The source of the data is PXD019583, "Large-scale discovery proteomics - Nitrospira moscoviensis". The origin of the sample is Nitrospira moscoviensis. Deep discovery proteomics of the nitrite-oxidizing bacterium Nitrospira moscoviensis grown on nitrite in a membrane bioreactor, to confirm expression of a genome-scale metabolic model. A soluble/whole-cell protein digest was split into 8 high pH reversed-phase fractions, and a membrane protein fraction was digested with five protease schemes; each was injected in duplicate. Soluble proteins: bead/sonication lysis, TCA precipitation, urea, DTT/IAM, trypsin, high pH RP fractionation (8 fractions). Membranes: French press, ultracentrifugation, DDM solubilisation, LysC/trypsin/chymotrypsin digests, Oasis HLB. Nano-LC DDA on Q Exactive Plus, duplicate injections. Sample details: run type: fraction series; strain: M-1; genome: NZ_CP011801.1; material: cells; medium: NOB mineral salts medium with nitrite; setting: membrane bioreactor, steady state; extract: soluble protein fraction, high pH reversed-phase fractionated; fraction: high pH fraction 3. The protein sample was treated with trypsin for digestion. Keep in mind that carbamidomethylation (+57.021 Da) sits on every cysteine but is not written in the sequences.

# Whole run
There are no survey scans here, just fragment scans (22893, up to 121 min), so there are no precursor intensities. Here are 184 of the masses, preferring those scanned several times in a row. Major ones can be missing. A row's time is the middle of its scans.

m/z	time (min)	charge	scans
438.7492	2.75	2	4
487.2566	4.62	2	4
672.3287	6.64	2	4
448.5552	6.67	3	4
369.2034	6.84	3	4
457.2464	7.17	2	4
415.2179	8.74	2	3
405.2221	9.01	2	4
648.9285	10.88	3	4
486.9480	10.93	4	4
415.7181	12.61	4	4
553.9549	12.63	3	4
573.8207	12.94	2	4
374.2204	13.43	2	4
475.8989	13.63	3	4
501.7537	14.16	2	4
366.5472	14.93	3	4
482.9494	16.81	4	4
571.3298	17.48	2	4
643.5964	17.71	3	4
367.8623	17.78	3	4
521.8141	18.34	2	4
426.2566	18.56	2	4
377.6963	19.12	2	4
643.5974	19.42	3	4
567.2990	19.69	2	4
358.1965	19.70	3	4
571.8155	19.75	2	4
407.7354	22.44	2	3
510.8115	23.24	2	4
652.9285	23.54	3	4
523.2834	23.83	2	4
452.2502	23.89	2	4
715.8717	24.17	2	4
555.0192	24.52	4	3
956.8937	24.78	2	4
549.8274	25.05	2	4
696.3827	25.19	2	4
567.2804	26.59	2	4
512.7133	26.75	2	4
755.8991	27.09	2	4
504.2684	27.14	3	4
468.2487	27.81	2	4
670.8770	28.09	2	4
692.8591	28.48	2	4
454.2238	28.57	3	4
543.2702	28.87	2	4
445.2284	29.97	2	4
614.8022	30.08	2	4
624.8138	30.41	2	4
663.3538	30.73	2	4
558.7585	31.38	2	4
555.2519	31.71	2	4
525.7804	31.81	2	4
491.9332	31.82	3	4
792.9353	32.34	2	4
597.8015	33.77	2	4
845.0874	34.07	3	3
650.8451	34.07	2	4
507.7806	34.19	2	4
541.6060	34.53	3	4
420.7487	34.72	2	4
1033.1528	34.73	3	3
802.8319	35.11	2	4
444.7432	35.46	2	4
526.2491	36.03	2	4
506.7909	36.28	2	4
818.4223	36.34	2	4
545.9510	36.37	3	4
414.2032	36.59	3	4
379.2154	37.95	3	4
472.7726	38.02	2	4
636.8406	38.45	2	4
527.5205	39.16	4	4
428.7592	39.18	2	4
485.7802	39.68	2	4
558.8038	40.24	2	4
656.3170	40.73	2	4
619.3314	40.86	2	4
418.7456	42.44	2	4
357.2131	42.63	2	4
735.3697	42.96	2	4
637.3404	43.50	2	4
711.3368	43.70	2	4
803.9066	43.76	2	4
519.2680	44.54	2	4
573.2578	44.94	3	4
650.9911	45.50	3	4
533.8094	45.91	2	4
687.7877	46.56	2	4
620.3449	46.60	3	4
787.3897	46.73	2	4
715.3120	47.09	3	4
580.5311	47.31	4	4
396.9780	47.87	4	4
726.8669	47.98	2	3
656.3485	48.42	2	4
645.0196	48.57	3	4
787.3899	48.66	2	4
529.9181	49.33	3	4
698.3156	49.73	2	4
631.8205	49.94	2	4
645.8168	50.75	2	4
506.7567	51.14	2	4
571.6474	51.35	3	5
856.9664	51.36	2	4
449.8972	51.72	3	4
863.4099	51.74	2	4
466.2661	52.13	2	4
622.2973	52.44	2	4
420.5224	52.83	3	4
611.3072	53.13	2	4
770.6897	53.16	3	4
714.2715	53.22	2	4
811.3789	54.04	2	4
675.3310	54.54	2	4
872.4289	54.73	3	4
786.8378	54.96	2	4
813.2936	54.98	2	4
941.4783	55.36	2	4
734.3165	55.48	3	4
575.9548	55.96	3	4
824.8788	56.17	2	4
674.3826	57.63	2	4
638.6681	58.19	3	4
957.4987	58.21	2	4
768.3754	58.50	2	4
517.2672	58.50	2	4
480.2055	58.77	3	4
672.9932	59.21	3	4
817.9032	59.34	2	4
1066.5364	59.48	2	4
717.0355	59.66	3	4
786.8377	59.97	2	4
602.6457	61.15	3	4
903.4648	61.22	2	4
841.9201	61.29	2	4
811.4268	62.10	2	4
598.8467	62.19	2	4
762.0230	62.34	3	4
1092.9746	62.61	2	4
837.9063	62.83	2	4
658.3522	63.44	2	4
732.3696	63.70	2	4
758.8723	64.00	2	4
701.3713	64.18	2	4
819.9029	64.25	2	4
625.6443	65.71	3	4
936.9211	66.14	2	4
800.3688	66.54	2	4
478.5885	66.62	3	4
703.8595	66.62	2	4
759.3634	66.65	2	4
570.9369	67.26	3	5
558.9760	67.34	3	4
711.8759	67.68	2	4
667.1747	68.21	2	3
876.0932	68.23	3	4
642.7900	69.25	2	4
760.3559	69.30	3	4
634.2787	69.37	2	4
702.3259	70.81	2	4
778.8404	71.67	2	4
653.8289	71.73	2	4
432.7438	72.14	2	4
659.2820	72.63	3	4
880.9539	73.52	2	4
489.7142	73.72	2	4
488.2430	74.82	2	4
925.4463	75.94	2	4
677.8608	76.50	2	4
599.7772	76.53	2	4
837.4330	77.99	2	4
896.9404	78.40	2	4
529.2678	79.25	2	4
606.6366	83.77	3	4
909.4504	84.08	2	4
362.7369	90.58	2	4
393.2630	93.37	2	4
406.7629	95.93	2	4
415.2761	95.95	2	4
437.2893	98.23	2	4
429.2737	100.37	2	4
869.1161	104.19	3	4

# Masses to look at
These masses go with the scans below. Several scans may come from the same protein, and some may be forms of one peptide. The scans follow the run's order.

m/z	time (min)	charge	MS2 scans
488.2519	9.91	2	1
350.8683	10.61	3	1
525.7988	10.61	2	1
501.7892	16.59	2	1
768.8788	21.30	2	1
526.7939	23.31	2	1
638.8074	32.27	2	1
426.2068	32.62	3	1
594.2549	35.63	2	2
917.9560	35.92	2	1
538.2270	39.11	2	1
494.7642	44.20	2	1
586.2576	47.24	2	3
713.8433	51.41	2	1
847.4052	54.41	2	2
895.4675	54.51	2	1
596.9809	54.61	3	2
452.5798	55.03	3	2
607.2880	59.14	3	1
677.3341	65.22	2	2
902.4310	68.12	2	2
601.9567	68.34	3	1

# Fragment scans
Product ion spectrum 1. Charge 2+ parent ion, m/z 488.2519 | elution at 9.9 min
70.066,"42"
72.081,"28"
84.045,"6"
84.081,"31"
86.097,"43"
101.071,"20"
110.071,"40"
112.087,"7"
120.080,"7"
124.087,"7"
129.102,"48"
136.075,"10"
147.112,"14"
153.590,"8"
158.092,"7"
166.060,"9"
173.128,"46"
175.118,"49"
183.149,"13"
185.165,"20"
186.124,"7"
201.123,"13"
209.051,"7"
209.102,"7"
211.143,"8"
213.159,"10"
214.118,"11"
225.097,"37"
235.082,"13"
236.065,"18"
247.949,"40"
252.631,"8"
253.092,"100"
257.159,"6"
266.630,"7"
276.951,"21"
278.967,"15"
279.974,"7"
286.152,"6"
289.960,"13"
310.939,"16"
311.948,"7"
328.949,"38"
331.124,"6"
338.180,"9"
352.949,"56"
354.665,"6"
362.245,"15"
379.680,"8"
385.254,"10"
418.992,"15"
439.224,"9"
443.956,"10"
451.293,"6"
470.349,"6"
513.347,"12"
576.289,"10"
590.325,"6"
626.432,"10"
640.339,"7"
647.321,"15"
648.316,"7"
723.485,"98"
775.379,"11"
Assigned peaks: y1 +R (175.12); y3 +YT (439.22); y4 +H (576.29); y5 +A (647.32); y6 +Q (775.38); b2 +SL (201.12); y1-NH3 (158.09); y6-NH3++ (379.68); a2 (173.13); imm(Q-NH3) (84.05); imm(L/I) (86.10); imm(Q) (101.07); imm(H) (110.07); imm(R-NH3) (112.09); imm(Y) (136.08)
Assignment: SLQAHYTR
Assignment confidence: near certain
Not ruled out: nothing close

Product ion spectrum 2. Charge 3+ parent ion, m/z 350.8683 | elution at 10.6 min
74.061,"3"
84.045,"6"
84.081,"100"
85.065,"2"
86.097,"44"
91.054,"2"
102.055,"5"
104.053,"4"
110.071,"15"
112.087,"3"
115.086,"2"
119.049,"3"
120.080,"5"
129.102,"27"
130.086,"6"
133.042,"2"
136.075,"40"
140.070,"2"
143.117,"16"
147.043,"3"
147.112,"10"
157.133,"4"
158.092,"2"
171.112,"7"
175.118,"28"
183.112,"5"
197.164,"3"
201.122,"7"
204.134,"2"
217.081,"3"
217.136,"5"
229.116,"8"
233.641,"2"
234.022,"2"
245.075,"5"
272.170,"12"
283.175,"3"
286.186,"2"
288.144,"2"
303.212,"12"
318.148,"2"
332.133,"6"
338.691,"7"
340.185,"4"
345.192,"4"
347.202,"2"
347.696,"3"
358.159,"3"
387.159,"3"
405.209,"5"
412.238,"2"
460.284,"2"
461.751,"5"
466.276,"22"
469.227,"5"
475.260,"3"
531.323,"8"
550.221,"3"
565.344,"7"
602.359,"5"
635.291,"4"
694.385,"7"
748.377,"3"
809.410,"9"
Assigned peaks: y1 +R (175.12); y2 +K (303.21); y3 +Y (466.28); y3++ (233.64); y4 +V (565.34); y4++ (283.18); y5 +E (694.39); y5++ (347.70); y6 +D (809.41); y6++ (405.21); y7++ +L (461.75); b6 (748.38); y1-NH3 (158.09); y2-NH3 (286.19); y5-H2O++ (338.69); b3-NH3 (340.19); b4-NH3 (469.23); parent-NH3+++ (345.19); LDE internal (358.16); imm(E-H2O) (84.05); imm(K-NH3) (84.08); imm(L/I) (86.10); imm(E) (102.06); imm(R-NH3) (112.09); imm(Y) (136.08)
Assignment: KLDEVYKR
Assignment confidence: near certain
Not ruled out: nothing close
Probably co-isolated: VAALTAR, charge 2, m/z 351.22; its peaks: b2 (171.11); y3 (347.20); y4 (460.28); y5 (531.32); y6 (602.36)

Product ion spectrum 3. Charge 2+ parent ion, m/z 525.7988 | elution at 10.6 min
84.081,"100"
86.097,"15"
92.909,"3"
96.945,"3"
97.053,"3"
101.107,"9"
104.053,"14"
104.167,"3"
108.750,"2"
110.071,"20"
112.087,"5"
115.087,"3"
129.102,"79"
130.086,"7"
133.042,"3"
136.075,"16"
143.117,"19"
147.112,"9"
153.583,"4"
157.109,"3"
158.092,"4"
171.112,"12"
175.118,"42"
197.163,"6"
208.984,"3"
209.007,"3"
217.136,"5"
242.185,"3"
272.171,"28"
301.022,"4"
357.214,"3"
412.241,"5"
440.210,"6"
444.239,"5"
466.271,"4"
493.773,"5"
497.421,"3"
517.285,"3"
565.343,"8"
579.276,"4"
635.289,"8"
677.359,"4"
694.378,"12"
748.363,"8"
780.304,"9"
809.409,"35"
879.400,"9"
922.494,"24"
The same neutral mass as scan 2, in a different charge state and at about the same time. Recurring here: scan 2's y1, y3, y4, y5 and y6.
Assigned peaks: y1 +R (175.12); y3 +YK (466.27); y4 +V (565.34); y5 +E (694.38); y6 +D (809.41); y7 +L (922.49); b2 +KL (242.19); b3 +D (357.21); y1-H2O (157.11); y1-NH3 (158.09); y5-NH3 (677.36); a1 (101.11); parent-NH3++ (517.29); imm(K-NH3) (84.08); imm(L/I) (86.10); imm(R-NH3) (112.09); imm(Y) (136.08)
Assignment: KLDEVYKR
Assignment confidence: near certain
Not ruled out: nothing close

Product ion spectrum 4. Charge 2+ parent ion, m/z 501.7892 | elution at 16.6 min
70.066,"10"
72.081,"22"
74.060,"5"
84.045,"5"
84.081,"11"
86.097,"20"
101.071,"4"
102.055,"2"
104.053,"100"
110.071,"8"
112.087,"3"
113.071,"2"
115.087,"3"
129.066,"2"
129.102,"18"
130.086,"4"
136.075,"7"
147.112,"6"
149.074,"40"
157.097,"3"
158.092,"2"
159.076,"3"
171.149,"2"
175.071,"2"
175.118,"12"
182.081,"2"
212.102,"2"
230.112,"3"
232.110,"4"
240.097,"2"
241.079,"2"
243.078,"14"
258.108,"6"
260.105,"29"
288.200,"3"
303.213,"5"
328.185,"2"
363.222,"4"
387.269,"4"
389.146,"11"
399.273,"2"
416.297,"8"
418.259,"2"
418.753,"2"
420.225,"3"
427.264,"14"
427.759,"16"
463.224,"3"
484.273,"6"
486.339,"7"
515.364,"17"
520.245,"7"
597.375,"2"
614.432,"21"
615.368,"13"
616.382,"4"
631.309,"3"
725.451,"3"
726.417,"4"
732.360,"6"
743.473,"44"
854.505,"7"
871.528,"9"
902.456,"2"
Assigned peaks: y1 +K (147.11); y2 +R (303.21); y3 +L (416.30); y4 +V (515.36); y5 +V (614.43); y6 +E (743.47); y7 +Q (871.53); b2 +MQ (260.11); b3 +E (389.15); y1-H2O (129.10); y1-NH3 (130.09); y3-NH3 (399.27); y7-NH3 (854.51); y7-H2O++ (427.26); y7-NH3++ (427.76); b2-NH3 (243.08); b7-NH3++ (420.23); a2 (232.11); QE-CO internal (230.11); QE-H2O internal (240.10); QE internal (258.11); EVV internal (328.19); imm(V) (72.08); imm(E-H2O) (84.05); imm(K-NH3) (84.08); imm(L/I) (86.10); imm(Q) (101.07); imm(E) (102.06); imm(M) (104.05); imm(R-NH3) (112.09)
Assignment: MQEVVLRK
Assignment confidence: near certain
Not ruled out: nothing close

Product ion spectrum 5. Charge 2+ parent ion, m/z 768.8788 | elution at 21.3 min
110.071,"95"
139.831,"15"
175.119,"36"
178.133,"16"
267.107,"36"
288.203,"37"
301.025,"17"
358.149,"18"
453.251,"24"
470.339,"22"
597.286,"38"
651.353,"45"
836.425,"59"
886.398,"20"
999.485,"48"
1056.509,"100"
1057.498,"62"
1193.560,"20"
Assigned peaks: y1 +R (175.12); y2 +L (288.20); y5 +PHE (651.35); y7 +GQ (836.43); y8 +Y (999.49); y9 +G (1056.51); y10 +H (1193.56); y10++ (597.29); b8 (886.40); EH internal (267.11); HGY internal (358.15); imm(H) (110.07)
Assignment: LTEHGYGQPHELR
Assignment confidence: near certain
Not ruled out: nothing close

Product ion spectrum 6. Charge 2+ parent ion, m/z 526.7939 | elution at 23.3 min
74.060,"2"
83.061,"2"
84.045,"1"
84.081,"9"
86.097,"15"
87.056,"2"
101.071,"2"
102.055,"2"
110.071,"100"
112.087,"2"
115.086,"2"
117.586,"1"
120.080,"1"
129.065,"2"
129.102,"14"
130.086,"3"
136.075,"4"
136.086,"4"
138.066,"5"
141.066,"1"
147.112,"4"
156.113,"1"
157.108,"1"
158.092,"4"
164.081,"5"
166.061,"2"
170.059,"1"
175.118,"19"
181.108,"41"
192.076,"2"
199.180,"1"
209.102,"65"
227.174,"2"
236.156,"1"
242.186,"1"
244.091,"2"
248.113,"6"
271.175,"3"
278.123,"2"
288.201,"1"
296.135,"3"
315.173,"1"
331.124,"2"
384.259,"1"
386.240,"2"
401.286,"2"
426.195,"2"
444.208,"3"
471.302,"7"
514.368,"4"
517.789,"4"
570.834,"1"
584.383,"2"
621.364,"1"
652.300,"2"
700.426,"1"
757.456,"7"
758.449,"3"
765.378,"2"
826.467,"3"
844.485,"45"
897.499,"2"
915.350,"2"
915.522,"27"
Assigned peaks: y1 +R (175.12); y2 +L (288.20); y3 +L (401.29); y4 +L (514.37); y6 +GE (700.43); y7 +G (757.46); y8 +S (844.49); y9 +A (915.52); b2 +HA (209.10); b3 +S (296.14); b7 (652.30); b8 +L (765.38); y1-H2O (157.11); y1-NH3 (158.09); y2-NH3 (271.18); y3-NH3 (384.26); y8-H2O (826.47); y9-H2O (897.50); b3-H2O (278.12); a2 (181.11); parent-H2O++ (517.79); LL-CO internal (199.18); LL internal (227.17); GGE internal (244.09); SGGE internal (331.12); imm(E-H2O) (84.05); imm(L/I) (86.10); imm(E) (102.06); imm(H) (110.07); imm(R-NH3) (112.09)
Assignment: HASGGELLLR
Assignment confidence: near certain
Not ruled out: nothing close

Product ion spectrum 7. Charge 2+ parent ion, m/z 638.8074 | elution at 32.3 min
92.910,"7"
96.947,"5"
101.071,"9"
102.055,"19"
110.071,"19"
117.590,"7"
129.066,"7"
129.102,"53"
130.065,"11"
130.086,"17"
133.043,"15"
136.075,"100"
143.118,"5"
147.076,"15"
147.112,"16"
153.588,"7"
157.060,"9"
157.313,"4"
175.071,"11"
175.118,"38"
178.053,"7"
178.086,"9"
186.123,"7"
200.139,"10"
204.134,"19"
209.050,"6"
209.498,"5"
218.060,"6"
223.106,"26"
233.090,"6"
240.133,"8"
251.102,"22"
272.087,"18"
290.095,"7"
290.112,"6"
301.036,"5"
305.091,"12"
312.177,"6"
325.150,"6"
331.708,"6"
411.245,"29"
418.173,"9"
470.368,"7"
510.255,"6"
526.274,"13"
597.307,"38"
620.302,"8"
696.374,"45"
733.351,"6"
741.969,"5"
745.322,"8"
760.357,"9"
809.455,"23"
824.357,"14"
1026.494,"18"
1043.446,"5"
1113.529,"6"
Assigned peaks: y1 +R (175.12); y2 +H (312.18); y3 +V (411.25); y4 +D (526.27); y5 +A (597.31); y6 +V (696.37); y7 +L (809.46); y10 +SGC (1113.53); b2 +YS (251.10); b2-H2O (233.09); b3-H2O (290.11); a2 (223.11); GC internal (218.06); SGC internal (305.09); SGCL internal (418.17); imm(H) (110.07); imm(C(cam)) (133.04); imm(Y) (136.08)
Assignment: YSGCLVADVHR
Assignment confidence: near certain
Not ruled out: nothing close

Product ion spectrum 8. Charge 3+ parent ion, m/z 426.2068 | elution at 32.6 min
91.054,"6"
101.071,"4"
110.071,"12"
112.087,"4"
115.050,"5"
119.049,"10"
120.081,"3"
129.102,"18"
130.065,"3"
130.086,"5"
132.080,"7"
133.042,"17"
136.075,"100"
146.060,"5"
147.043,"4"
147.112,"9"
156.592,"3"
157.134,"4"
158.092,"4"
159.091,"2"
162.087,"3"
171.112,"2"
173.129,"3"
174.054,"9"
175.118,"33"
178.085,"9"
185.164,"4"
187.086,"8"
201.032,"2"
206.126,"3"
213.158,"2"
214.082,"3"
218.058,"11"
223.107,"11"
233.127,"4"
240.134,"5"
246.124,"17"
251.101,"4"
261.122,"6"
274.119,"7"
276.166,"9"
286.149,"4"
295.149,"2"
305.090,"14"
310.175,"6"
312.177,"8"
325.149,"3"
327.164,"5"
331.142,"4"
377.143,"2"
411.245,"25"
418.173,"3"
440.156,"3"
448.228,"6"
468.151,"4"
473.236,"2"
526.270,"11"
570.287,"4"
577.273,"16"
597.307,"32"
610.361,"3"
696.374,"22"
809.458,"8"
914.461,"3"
The same neutral mass as scan 7, at another charge and at about the same time. The peaks in common include scan 7's b2, y1, y2, y3, y4, y5, y6 and y7.
Assigned peaks: y1 +R (175.12); y2 +H (312.18); y2++ (156.59); y3 +V (411.25); y3++ (206.13); y4 +D (526.27); y5 +A (597.31); y6 +V (696.37); y7 +L (809.46); b2 +YS (251.10); b4 +GC (468.15); y1-NH3 (158.09); y2-NH3 (295.15); a2 (223.11); a4 (440.16); VA internal (171.11); LV-CO internal (185.16); LV internal (213.16); GC internal (218.06); CL-CO internal (246.12); CL internal (274.12); SGC internal (305.09); GCL internal (331.14); SGCL internal (418.17); imm(H) (110.07); imm(R-NH3) (112.09); imm(C(cam)) (133.04); imm(Y) (136.08)
Assignment: YSGCLVADVHR
Assignment confidence: near certain
Not ruled out: nothing close

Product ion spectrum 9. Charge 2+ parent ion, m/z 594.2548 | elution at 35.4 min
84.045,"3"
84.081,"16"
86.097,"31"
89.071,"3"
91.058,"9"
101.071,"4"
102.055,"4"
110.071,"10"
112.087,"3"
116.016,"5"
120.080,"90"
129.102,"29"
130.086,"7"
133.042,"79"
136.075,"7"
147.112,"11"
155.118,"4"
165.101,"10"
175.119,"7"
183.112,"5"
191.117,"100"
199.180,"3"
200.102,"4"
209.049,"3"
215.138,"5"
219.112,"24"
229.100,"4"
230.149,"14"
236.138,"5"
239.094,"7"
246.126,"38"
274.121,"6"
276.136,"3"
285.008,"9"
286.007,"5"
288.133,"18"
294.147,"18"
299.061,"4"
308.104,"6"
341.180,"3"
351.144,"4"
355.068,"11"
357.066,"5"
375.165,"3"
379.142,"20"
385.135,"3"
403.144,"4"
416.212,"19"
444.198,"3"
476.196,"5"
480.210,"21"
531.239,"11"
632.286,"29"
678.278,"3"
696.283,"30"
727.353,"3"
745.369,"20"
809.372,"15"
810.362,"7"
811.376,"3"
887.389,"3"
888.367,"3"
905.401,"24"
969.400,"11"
Assigned peaks: y1 +K (147.11); y2 +M(ox) (294.15); y4 +GE (480.21); y6 +TD (696.28); y7 +L (809.37); y8 +C (969.40); b2 +AF (219.11); b3 +C (379.14); y1-H2O (129.10); y1-NH3 (130.09); y2-CH4SO (230.15); y2-H2O (276.14); y4-CH4SO (416.21); y5-CH4SO (531.24); y6-CH4SO (632.29); y6-H2O (678.28); y7-CH4SO (745.37); y8-CH4SO (905.40); y8-H2O++ (476.20); a2 (191.12); a3 (351.14); LT internal (215.14); CL-CO internal (246.13); CL internal (274.12); FC internal (308.10); CLT internal (375.17); TDGE internal (403.14); imm(E-H2O) (84.05); imm(K-NH3) (84.08); imm(L/I) (86.10); imm(E) (102.06); imm(F) (120.08); imm(C(cam)) (133.04)
Assignment: AFCLTDGEM(ox)K
Assignment confidence: near certain
Not ruled out: nothing close

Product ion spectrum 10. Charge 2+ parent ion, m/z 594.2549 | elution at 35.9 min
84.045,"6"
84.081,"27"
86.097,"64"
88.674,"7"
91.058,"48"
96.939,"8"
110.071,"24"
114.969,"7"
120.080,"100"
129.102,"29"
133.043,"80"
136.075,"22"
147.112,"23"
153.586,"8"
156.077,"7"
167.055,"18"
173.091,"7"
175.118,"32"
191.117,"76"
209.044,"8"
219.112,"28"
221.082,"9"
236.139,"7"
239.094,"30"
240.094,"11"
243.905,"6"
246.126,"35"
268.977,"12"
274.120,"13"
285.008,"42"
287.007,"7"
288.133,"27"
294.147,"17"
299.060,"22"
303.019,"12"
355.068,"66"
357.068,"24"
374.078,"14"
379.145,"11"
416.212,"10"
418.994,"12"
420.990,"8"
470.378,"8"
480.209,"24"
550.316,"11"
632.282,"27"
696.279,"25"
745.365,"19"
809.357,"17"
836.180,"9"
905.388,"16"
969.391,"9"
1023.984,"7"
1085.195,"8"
Same precursor as scan 9 and at about the same time. Recurring here: that scan's b2, b3, y1, y2, y4, y6, y7 and y8.
Assigned peaks: y1 +K (147.11); y2 +M(ox) (294.15); y4 +GE (480.21); y6 +TD (696.28); y7 +L (809.36); y8 +C (969.39); b2 +AF (219.11); b3 +C (379.15); y1-H2O (129.10); y4-CH4SO (416.21); y6-CH4SO (632.28); y7-CH4SO (745.37); a2 (191.12); imm(E-H2O) (84.05); imm(K-NH3) (84.08); imm(L/I) (86.10); imm(F) (120.08); imm(C(cam)) (133.04)
Assignment: AFCLTDGEM(ox)K
Assignment confidence: near certain
Not ruled out: nothing close

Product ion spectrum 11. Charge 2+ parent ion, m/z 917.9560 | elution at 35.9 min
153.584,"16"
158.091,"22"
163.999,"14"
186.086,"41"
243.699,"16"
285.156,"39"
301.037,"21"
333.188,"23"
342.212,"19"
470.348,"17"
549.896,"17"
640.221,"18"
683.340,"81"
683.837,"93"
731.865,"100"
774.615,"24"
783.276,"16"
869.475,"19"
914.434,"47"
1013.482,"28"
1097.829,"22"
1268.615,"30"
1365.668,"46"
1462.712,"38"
Assigned peaks: y3 +ASR (333.19); y9 (914.43); y10 +V (1013.48); y13 +PSA (1268.62); y14 +P (1365.67); y14++ (683.34); y15 +P (1462.71); y15++ (731.87); b2 +NA (186.09); b3 +V (285.16); a2 (158.09); y14++ isotope (683.84)
Assignment: NAVSPPPSAVGPQSPDASR via the M+1 peak
Assignment confidence: very likely
Not ruled out: nothing close

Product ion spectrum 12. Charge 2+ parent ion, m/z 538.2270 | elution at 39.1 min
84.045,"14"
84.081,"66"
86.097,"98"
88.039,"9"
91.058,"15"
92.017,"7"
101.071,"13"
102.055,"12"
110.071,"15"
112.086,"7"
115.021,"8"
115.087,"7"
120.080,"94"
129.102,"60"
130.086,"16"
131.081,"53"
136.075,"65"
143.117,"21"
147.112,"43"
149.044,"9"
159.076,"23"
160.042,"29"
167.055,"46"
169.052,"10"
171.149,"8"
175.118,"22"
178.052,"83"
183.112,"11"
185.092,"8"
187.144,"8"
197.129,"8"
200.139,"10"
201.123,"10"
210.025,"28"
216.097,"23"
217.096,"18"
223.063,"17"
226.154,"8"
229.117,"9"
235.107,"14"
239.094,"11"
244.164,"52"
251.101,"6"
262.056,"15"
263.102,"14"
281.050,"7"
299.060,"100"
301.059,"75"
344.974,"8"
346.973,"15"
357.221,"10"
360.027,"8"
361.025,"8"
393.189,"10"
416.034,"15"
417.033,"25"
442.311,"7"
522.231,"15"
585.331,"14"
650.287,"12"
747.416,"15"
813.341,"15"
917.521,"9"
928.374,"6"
Assigned peaks: y1 +R (175.12); y3 +MS (393.19); y4 +E (522.23); y5 +Q (650.29); y6 +Y (813.34); y7 +D (928.37); b2 +FD (263.10); a2 (235.11); imm(E-H2O) (84.05); imm(D) (88.04); imm(Q) (101.07); imm(E) (102.06); imm(R-NH3) (112.09); imm(F) (120.08); imm(Y) (136.08)
Assignment: FDYQEMSR
Assignment confidence: near certain
Not ruled out: nothing close

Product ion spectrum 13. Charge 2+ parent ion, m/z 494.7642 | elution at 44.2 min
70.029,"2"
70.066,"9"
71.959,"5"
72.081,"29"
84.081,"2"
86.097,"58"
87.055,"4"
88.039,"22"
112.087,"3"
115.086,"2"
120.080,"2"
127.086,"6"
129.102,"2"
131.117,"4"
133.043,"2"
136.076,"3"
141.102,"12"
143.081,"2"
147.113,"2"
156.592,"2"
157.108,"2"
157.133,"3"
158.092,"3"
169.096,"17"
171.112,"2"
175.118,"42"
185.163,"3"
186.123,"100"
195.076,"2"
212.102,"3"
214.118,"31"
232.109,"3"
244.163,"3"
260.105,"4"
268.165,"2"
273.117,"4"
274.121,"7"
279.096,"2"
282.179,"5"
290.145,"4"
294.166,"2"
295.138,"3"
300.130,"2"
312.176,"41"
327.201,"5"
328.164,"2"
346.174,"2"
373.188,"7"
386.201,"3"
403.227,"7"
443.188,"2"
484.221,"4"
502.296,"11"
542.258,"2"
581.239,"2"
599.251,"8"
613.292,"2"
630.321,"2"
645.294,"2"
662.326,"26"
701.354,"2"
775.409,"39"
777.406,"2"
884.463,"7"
Assigned peaks: y1 +R (175.12); y2 +D (290.15); y3 +I (403.23); y4 +V (502.30); y5 +C (662.33); y6 +L (775.41); b2 +NV (214.12); b3 +L (327.20); y1-H2O (157.11); y1-NH3 (158.09); y2-NH3 (273.12); y3-NH3 (386.20); y5-NH3 (645.29); a1 (87.06); a2 (186.12); CV-CO internal (232.11); CV internal (260.11); LC internal (274.12); VLC internal (373.19); imm(V) (72.08); imm(L/I) (86.10); imm(D) (88.04); imm(R-NH3) (112.09); imm(C(cam)) (133.04)
Assignment: NVLCVIDR
Assignment confidence: near certain
Not ruled out: nothing close

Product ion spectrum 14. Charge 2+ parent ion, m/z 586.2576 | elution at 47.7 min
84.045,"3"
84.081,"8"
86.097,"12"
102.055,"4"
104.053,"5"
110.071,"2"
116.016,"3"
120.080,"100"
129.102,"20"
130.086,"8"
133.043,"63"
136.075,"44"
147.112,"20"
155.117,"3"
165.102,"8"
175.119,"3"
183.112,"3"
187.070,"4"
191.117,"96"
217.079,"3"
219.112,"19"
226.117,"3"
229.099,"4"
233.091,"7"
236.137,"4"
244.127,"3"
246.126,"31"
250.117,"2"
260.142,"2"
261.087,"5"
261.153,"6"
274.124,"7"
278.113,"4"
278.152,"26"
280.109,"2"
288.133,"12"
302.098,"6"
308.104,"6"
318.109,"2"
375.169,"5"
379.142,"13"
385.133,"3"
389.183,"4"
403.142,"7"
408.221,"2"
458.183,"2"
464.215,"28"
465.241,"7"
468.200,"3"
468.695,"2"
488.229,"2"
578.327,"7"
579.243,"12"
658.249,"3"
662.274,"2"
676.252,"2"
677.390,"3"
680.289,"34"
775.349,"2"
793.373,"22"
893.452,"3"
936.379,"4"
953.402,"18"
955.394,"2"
Relative to scan 9, this peptide measures about 15.99 Da lighter. The peaks in common include that scan's b2, b3 and y1. Shifted by that mass: scan 9's y2 to 278.15, y4 to 464.22, y6 to 680.29, y7 to 793.37, y8 to 953.40.
Assigned peaks: y1 +K (147.11); y2 +M (278.15); y4 +GE (464.22); y5 +D (579.24); y6 +T (680.29); y7 +L (793.37); y8 +C (953.40); b2 +AF (219.11); b3 +C (379.14); y1-H2O (129.10); y1-NH3 (130.09); y2-H2O (260.14); y3-H2O (389.18); y6-H2O (662.27); y8-NH3 (936.38); y8-H2O++ (468.20); y8-NH3++ (468.70); a2 (191.12); GE internal (187.07); TD internal (217.08); EM internal (261.09); FC-CO internal (280.11); DGE internal (302.10); FC internal (308.10); GEM internal (318.11); CLT internal (375.17); TDGE internal (403.14); imm(E-H2O) (84.05); imm(K-NH3) (84.08); imm(L/I) (86.10); imm(E) (102.06); imm(M) (104.05); imm(F) (120.08); imm(C(cam)) (133.04)
Assignment: AFCLTDGEMK
Assignment confidence: near certain
Not ruled out: nothing close

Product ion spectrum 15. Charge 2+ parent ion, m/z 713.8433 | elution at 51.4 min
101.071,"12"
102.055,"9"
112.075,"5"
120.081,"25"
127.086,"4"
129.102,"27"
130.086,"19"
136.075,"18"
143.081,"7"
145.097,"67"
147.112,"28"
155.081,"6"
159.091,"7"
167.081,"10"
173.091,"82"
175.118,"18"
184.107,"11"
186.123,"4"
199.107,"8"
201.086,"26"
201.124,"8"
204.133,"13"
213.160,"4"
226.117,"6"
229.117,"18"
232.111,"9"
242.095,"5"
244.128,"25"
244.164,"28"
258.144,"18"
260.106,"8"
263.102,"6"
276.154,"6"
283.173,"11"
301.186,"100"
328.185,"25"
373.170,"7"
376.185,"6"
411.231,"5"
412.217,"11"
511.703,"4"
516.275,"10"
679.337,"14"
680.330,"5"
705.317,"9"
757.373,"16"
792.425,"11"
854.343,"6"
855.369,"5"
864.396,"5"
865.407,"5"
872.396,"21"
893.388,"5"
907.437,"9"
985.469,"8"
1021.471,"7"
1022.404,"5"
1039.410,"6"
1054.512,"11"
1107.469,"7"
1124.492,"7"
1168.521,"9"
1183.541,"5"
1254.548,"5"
Assigned peaks: y1 +K (147.11); y2 +G (204.13); y3 +P (301.19); y5 +SQ (516.28); y6 +Y (679.34); y7 +L (792.43); y9 +FD (1054.51); b2 +TA (173.09); b3 +A (244.13); b4 +E (373.17); y1-H2O (129.10); y1-NH3 (130.09); y2-H2O (186.12); y3-H2O (283.17); y4-H2O (411.23); y4-NH3 (412.22); b2-H2O (155.08); b3-H2O (226.12); a2 (145.10); AA internal (143.08); AE internal (201.09); DL-CO internal (201.12); DL internal (229.12); FD internal (263.10); FDL internal (376.19); imm(Q) (101.07); imm(E) (102.06); imm(F) (120.08); imm(Y) (136.08)
Assignment: TAAEFDLYSQPGK
Assignment confidence: near certain
Not ruled out: nothing close

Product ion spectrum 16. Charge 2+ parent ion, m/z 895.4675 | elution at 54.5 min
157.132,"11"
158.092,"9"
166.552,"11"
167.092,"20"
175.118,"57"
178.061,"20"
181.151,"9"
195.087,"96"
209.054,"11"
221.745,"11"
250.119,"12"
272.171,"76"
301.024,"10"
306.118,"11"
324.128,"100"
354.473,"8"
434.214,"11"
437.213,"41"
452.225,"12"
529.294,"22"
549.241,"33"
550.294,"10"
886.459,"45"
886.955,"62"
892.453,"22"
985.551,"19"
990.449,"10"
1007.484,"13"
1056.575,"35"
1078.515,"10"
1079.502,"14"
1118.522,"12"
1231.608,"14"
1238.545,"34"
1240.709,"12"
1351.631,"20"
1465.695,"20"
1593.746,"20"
Assigned peaks: y1 +R (175.12); y9 (985.55); y10 +A (1056.58); y12 +AI (1240.71); b3 +NYR (434.21); b4 +D (549.24); b9 (990.45); b10 +Q (1118.52); b11 +I (1231.61); y1-NH3 (158.09); a2 (250.12); parent-NH3++ (886.46); parent-NH3++ isotope (886.96)
Assignment: NYRDAIAGEQIIAQAR via the M+1 peak
Assignment confidence: near certain
Not ruled out: nothing close

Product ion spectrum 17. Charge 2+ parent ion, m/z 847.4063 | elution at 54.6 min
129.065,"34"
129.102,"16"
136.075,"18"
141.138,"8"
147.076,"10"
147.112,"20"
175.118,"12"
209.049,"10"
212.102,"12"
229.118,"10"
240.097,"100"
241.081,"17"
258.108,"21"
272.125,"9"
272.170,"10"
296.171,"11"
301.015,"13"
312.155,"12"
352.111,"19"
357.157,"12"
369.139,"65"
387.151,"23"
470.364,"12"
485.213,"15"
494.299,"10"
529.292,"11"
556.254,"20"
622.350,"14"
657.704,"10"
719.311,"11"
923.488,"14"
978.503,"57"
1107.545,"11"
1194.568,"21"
Assigned peaks: y1 +K (147.11); y4 +AYL (494.30); y5 +Q (622.35); y8 +PMQ (978.50); y9 +E (1107.55); y10 +S (1194.57); b2 +EQ (258.11); b3 +E (387.15); y1-H2O (129.10); b2-H2O (240.10); b2-NH3 (241.08); b3-H2O (369.14); PMQ internal (357.16); PMQQ internal (485.21); PMQQA internal (556.25); PMQQAY internal (719.31); imm(Y) (136.08)
Assignment: EQELSEPMQQAYLK
Assignment confidence: near certain
Not ruled out: nothing close

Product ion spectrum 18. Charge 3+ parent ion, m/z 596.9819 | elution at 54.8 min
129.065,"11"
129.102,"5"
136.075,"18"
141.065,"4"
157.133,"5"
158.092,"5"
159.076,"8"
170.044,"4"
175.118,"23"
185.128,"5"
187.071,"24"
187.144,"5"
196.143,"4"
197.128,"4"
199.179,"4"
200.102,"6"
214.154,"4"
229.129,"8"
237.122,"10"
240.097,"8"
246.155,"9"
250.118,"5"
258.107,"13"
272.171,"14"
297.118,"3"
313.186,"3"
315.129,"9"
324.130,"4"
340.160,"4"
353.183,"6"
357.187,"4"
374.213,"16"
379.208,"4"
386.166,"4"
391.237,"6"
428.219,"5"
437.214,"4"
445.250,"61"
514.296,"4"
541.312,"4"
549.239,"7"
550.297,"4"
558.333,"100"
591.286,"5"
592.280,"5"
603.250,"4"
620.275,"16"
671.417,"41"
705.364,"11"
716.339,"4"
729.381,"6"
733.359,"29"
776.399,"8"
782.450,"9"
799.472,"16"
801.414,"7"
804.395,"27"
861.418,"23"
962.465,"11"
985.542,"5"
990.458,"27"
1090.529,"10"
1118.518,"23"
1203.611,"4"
Assigned peaks: y1 +R (175.12); y2 +A (246.16); y3 +Q (374.21); y4 +A (445.25); y5 +I (558.33); y6 +I (671.42); y7 +Q (799.47); y9 +GE (985.54); b4 (549.24); b5 +A (620.28); b6 +I (733.36); b7 +A (804.40); b8 +G (861.42); b9 +E (990.46); b10 +Q (1118.52); y1-NH3 (158.09); y2-NH3 (229.13); y3-NH3 (357.19); y4-NH3 (428.22); y5-NH3 (541.31); y7-NH3 (782.45); b5-NH3 (603.25); b6-NH3 (716.34); a2 (250.12); a5 (592.28); a6 (705.36); a7 (776.40); a9 (962.47); a10 (1090.53); AG internal (129.07); AI-CO internal (157.13); DA-CO internal (159.08); AI internal (185.13); DA internal (187.07); AQ internal (200.10); EQ-H2O internal (240.10); EQ internal (258.11); GEQ-H2O internal (297.12); IAQ internal (313.19); GEQ internal (315.13); AGEQ internal (386.17); imm(Y) (136.08)
Assignment: NYRDAIAGEQIIAQAR
Assignment confidence: near certain
Not ruled out: nothing close
Probably co-isolated: GHELLCADYSQIEPR, charge 3, m/z 596.62; its peaks: y2 (272.17); b3 (324.13); b4 (437.21); y4 (514.30); b5 (550.30); y6 (729.38)

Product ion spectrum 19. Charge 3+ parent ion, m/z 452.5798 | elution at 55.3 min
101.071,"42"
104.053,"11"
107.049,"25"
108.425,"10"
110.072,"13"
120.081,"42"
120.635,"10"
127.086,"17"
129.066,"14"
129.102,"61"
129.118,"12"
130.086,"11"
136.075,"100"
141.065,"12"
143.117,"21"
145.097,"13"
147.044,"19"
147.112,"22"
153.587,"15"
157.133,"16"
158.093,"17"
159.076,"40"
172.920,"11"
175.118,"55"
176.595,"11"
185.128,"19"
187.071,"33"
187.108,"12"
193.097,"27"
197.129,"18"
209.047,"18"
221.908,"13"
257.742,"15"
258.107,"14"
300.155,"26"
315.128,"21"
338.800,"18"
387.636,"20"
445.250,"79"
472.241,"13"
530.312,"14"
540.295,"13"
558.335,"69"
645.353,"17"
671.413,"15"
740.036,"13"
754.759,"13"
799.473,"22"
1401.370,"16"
Against scan 18, the neutral mass is about 433.21 Da lighter. The peaks in common include scan 18's y1, y4, y5, y6 and y7. Moved by the same mass: that scan's b5 to 187.07 (b2 here), b6 to 300.16 (b3 here).
Assigned peaks: y1 +R (175.12); y4 +AQA (445.25); y5 +I (558.34); y6 +I (671.41); y7 +Q (799.47); b2 +DA (187.07); b3 +I (300.16); y1-NH3 (158.09); a2 (159.08); AGE internal (258.11); GEQ internal (315.13); imm(Q) (101.07)
Assignment: DAIAGEQIIAQAR
Assignment confidence: near certain
Not ruled out: nothing close

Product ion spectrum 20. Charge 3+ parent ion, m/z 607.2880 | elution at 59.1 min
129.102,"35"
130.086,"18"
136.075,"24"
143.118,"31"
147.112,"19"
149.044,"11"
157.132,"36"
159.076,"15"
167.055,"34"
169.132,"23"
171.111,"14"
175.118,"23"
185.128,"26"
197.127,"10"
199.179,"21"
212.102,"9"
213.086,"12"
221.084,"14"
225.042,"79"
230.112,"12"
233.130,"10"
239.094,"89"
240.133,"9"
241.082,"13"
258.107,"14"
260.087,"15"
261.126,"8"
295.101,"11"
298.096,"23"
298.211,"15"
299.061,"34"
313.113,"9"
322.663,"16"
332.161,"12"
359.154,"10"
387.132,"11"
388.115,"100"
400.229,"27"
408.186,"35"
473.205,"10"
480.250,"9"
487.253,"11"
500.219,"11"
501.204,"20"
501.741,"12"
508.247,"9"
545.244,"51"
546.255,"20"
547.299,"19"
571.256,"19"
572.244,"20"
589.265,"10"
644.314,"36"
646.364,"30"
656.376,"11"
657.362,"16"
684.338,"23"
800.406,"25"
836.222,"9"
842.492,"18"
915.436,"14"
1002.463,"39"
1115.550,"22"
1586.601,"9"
Assigned peaks: y1 +R (175.12); y3 +PQ (400.23); y4 +F (547.30); y5 +V (646.36); y7 +PV (842.49); b2 +GL (171.11); a2 (143.12)
Assignment: GLASEEM(ox)DEPVVFPQR
Assignment confidence: very likely
Not ruled out: nothing close

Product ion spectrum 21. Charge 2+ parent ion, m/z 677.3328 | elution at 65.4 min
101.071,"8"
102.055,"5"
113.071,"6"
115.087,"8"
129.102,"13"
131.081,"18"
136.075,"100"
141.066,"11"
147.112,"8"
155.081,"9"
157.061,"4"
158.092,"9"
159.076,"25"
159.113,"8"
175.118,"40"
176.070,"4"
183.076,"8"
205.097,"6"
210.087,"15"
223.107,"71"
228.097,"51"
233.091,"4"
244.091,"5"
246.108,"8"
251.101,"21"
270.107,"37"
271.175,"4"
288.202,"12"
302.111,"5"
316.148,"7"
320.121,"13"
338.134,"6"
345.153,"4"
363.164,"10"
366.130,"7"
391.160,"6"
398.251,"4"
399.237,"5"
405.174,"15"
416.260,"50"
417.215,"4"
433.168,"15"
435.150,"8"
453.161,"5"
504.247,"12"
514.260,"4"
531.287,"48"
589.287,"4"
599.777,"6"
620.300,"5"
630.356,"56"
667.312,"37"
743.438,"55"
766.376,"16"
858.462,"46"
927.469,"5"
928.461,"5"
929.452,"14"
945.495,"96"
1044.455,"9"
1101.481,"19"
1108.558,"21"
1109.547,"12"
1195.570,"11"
Assigned peaks: y1 +R (175.12); y2 +L (288.20); y3 +Q (416.26); y4 +D (531.29); y5 +V (630.36); y6 +L (743.44); y7 +D (858.46); y8 +S (945.50); y9 +Y (1108.56); b2 +AS (159.08); b3 +S (246.11); y1-NH3 (158.09); y2-NH3 (271.18); y3-H2O (398.25); y3-NH3 (399.24); y4-NH3 (514.26); y8-NH3 (928.46); y10-H2O++ (589.29); b2-H2O (141.07); b3-H2O (228.10); b4-H2O (391.16); a2 (131.08); SY-CO internal (223.11); SY-H2O internal (233.09); DQ internal (244.09); SY internal (251.10); SDL internal (316.15); SSY-H2O internal (320.12); SSY internal (338.13); YSD internal (366.13); SYSD internal (453.16); imm(Q) (101.07); imm(Y) (136.08)
Assignment: ASSYSDLVDQLR
Assignment confidence: near certain
Not ruled out: nothing close

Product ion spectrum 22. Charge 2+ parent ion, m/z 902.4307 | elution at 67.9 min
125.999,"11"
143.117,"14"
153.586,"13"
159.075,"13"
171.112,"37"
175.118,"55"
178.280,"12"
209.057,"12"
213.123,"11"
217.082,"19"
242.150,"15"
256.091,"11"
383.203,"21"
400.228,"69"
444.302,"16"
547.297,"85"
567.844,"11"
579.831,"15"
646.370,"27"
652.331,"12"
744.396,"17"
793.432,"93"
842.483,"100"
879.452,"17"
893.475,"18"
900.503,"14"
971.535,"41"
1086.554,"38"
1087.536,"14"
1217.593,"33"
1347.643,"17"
Relative to scan 20, the neutral mass is about 16.00 Da lighter. The peaks in common include that scan's b2, y1, y3, y4, y5 and y7.
Assigned peaks: y1 +R (175.12); y3 +PQ (400.23); y4 +F (547.30); y5 +V (646.37); y7 +PV (842.48); y8 +E (971.54); y9 +D (1086.55); y10 +M (1217.59); b2 +GL (171.11); b3 +A (242.15); y3-NH3 (383.20); a2 (143.12); AS internal (159.08); SE internal (217.08)
Assignment: GLASEEMDEPVVFPQR
Assignment confidence: near certain
Not ruled out: nothing close

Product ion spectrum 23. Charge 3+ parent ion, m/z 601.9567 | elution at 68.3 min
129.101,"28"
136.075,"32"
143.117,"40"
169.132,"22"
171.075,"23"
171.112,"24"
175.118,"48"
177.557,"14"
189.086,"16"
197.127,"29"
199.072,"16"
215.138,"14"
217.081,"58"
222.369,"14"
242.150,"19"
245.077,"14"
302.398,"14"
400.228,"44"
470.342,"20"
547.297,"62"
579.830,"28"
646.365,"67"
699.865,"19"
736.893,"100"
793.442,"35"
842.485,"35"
The same neutral mass as scan 22, at another charge and at about the same time. Recurring here: scan 22's b2, b3, y1, y3, y4, y5 and y7.
Assigned peaks: y1 +R (175.12); y3 +PQ (400.23); y4 +F (547.30); y5 +V (646.37); y7 +PV (842.49); b2 +GL (171.11); b3 +A (242.15); a2 (143.12); PV-CO internal (169.13); SE-CO internal (189.09); PV internal (197.13); SE-H2O internal (199.07); SE internal (217.08); DE internal (245.08)
Assignment: GLASEEMDEPVVFPQR
Assignment confidence: very likely
Not ruled out: nothing close

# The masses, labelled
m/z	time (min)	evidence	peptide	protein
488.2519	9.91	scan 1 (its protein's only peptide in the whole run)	SLQAHYTR	histidine kinase (A0A0K2G6Q8) (rests on one peptide)
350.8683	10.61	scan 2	KLDEVYKR	Putative restriction endonuclease domain-containing protein (A0A0K2GFC9)
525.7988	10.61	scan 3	KLDEVYKR	Putative restriction endonuclease domain-containing protein (A0A0K2GFC9)
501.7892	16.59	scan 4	MQEVVLRK	Uncharacterized protein (A0A0K2GGW2)
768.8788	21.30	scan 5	LTEHGYGQPHELR	Putative restriction endonuclease domain-containing protein (A0A0K2GFC9)
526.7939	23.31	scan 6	HASGGELLLR	Putative anti-sigma regulatory factor, serine/threonine protein kinase (A0A0K2GDR4)
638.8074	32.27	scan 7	YSGCLVADVHR	fbp
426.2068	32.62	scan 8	YSGCLVADVHR	fbp
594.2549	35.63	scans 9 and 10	AFCLTDGEM(ox)K	Uncharacterized protein (A0A0K2GGW2)
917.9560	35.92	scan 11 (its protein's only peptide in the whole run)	NAVSPPPSAVGPQSPDASR via the M+1 peak	Putative ATP-dependent DNA helicase Lhr (A0A0K2G950) (rests on one peptide)
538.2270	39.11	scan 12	FDYQEMSR	Putative ABC transporter, auxiliary component, ATP-dependent toluene efflux transporter (A0A0K2G898)
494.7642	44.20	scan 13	NVLCVIDR	Uncharacterized protein (A0A0K2GGW2)
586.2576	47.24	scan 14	AFCLTDGEMK	Uncharacterized protein (A0A0K2GGW2)
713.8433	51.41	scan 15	TAAEFDLYSQPGK	Putative anti-sigma regulatory factor, serine/threonine protein kinase (A0A0K2GDR4)
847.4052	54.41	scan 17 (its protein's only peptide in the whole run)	EQELSEPMQQAYLK	treT (rests on one peptide)
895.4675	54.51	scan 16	NYRDAIAGEQIIAQAR via the M+1 peak	Uncharacterized protein (A0A0K2GGW2)
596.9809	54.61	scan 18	NYRDAIAGEQIIAQAR	Uncharacterized protein (A0A0K2GGW2)
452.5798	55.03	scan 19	DAIAGEQIIAQAR	Uncharacterized protein (A0A0K2GGW2)
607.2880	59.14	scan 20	GLASEEM(ox)DEPVVFPQR	fbp
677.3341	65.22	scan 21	ASSYSDLVDQLR	Putative ABC transporter, auxiliary component, ATP-dependent toluene efflux transporter (A0A0K2G898)
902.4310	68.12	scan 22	GLASEEMDEPVVFPQR	fbp
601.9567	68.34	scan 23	GLASEEMDEPVVFPQR	fbp

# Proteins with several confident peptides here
- Scans 2, 3 and 5: 2 peptides of Putative restriction endonuclease domain-containing protein (NITMOv2_3269, A0A0K2GFC9). These scans cover residues 115-122 and 148-160 of its 184 residues.
- Scans 4, 9, 10, 13, 14, 16, 18 and 19: 5 peptides of Uncharacterized protein (NITMOv2_3785, A0A0K2GGW2). These scans cover residues 30-45 and 61-86 of its 90 residues.
- Scans 6 and 15: 2 peptides of Putative anti-sigma regulatory factor, serine/threonine protein kinase (NITMOv2_2684, A0A0K2GDR4). These scans cover residues 52-61 and 109-121 of its 334 residues.
- Scans 7, 8, 20, 22 and 23: 2 peptides of Fructose-1,6-bisphosphatase class 1 (fbp, A0A0K2GFZ5). These scans cover residues 81-96 and 234-244 of its 325 residues.
- Scans 12 and 21: 2 peptides of Putative ABC transporter, auxiliary component, ATP-dependent toluene efflux transporter (NITMOv2_0724, A0A0K2G898). These scans cover residues 85-92 and 198-209 of its 220 residues.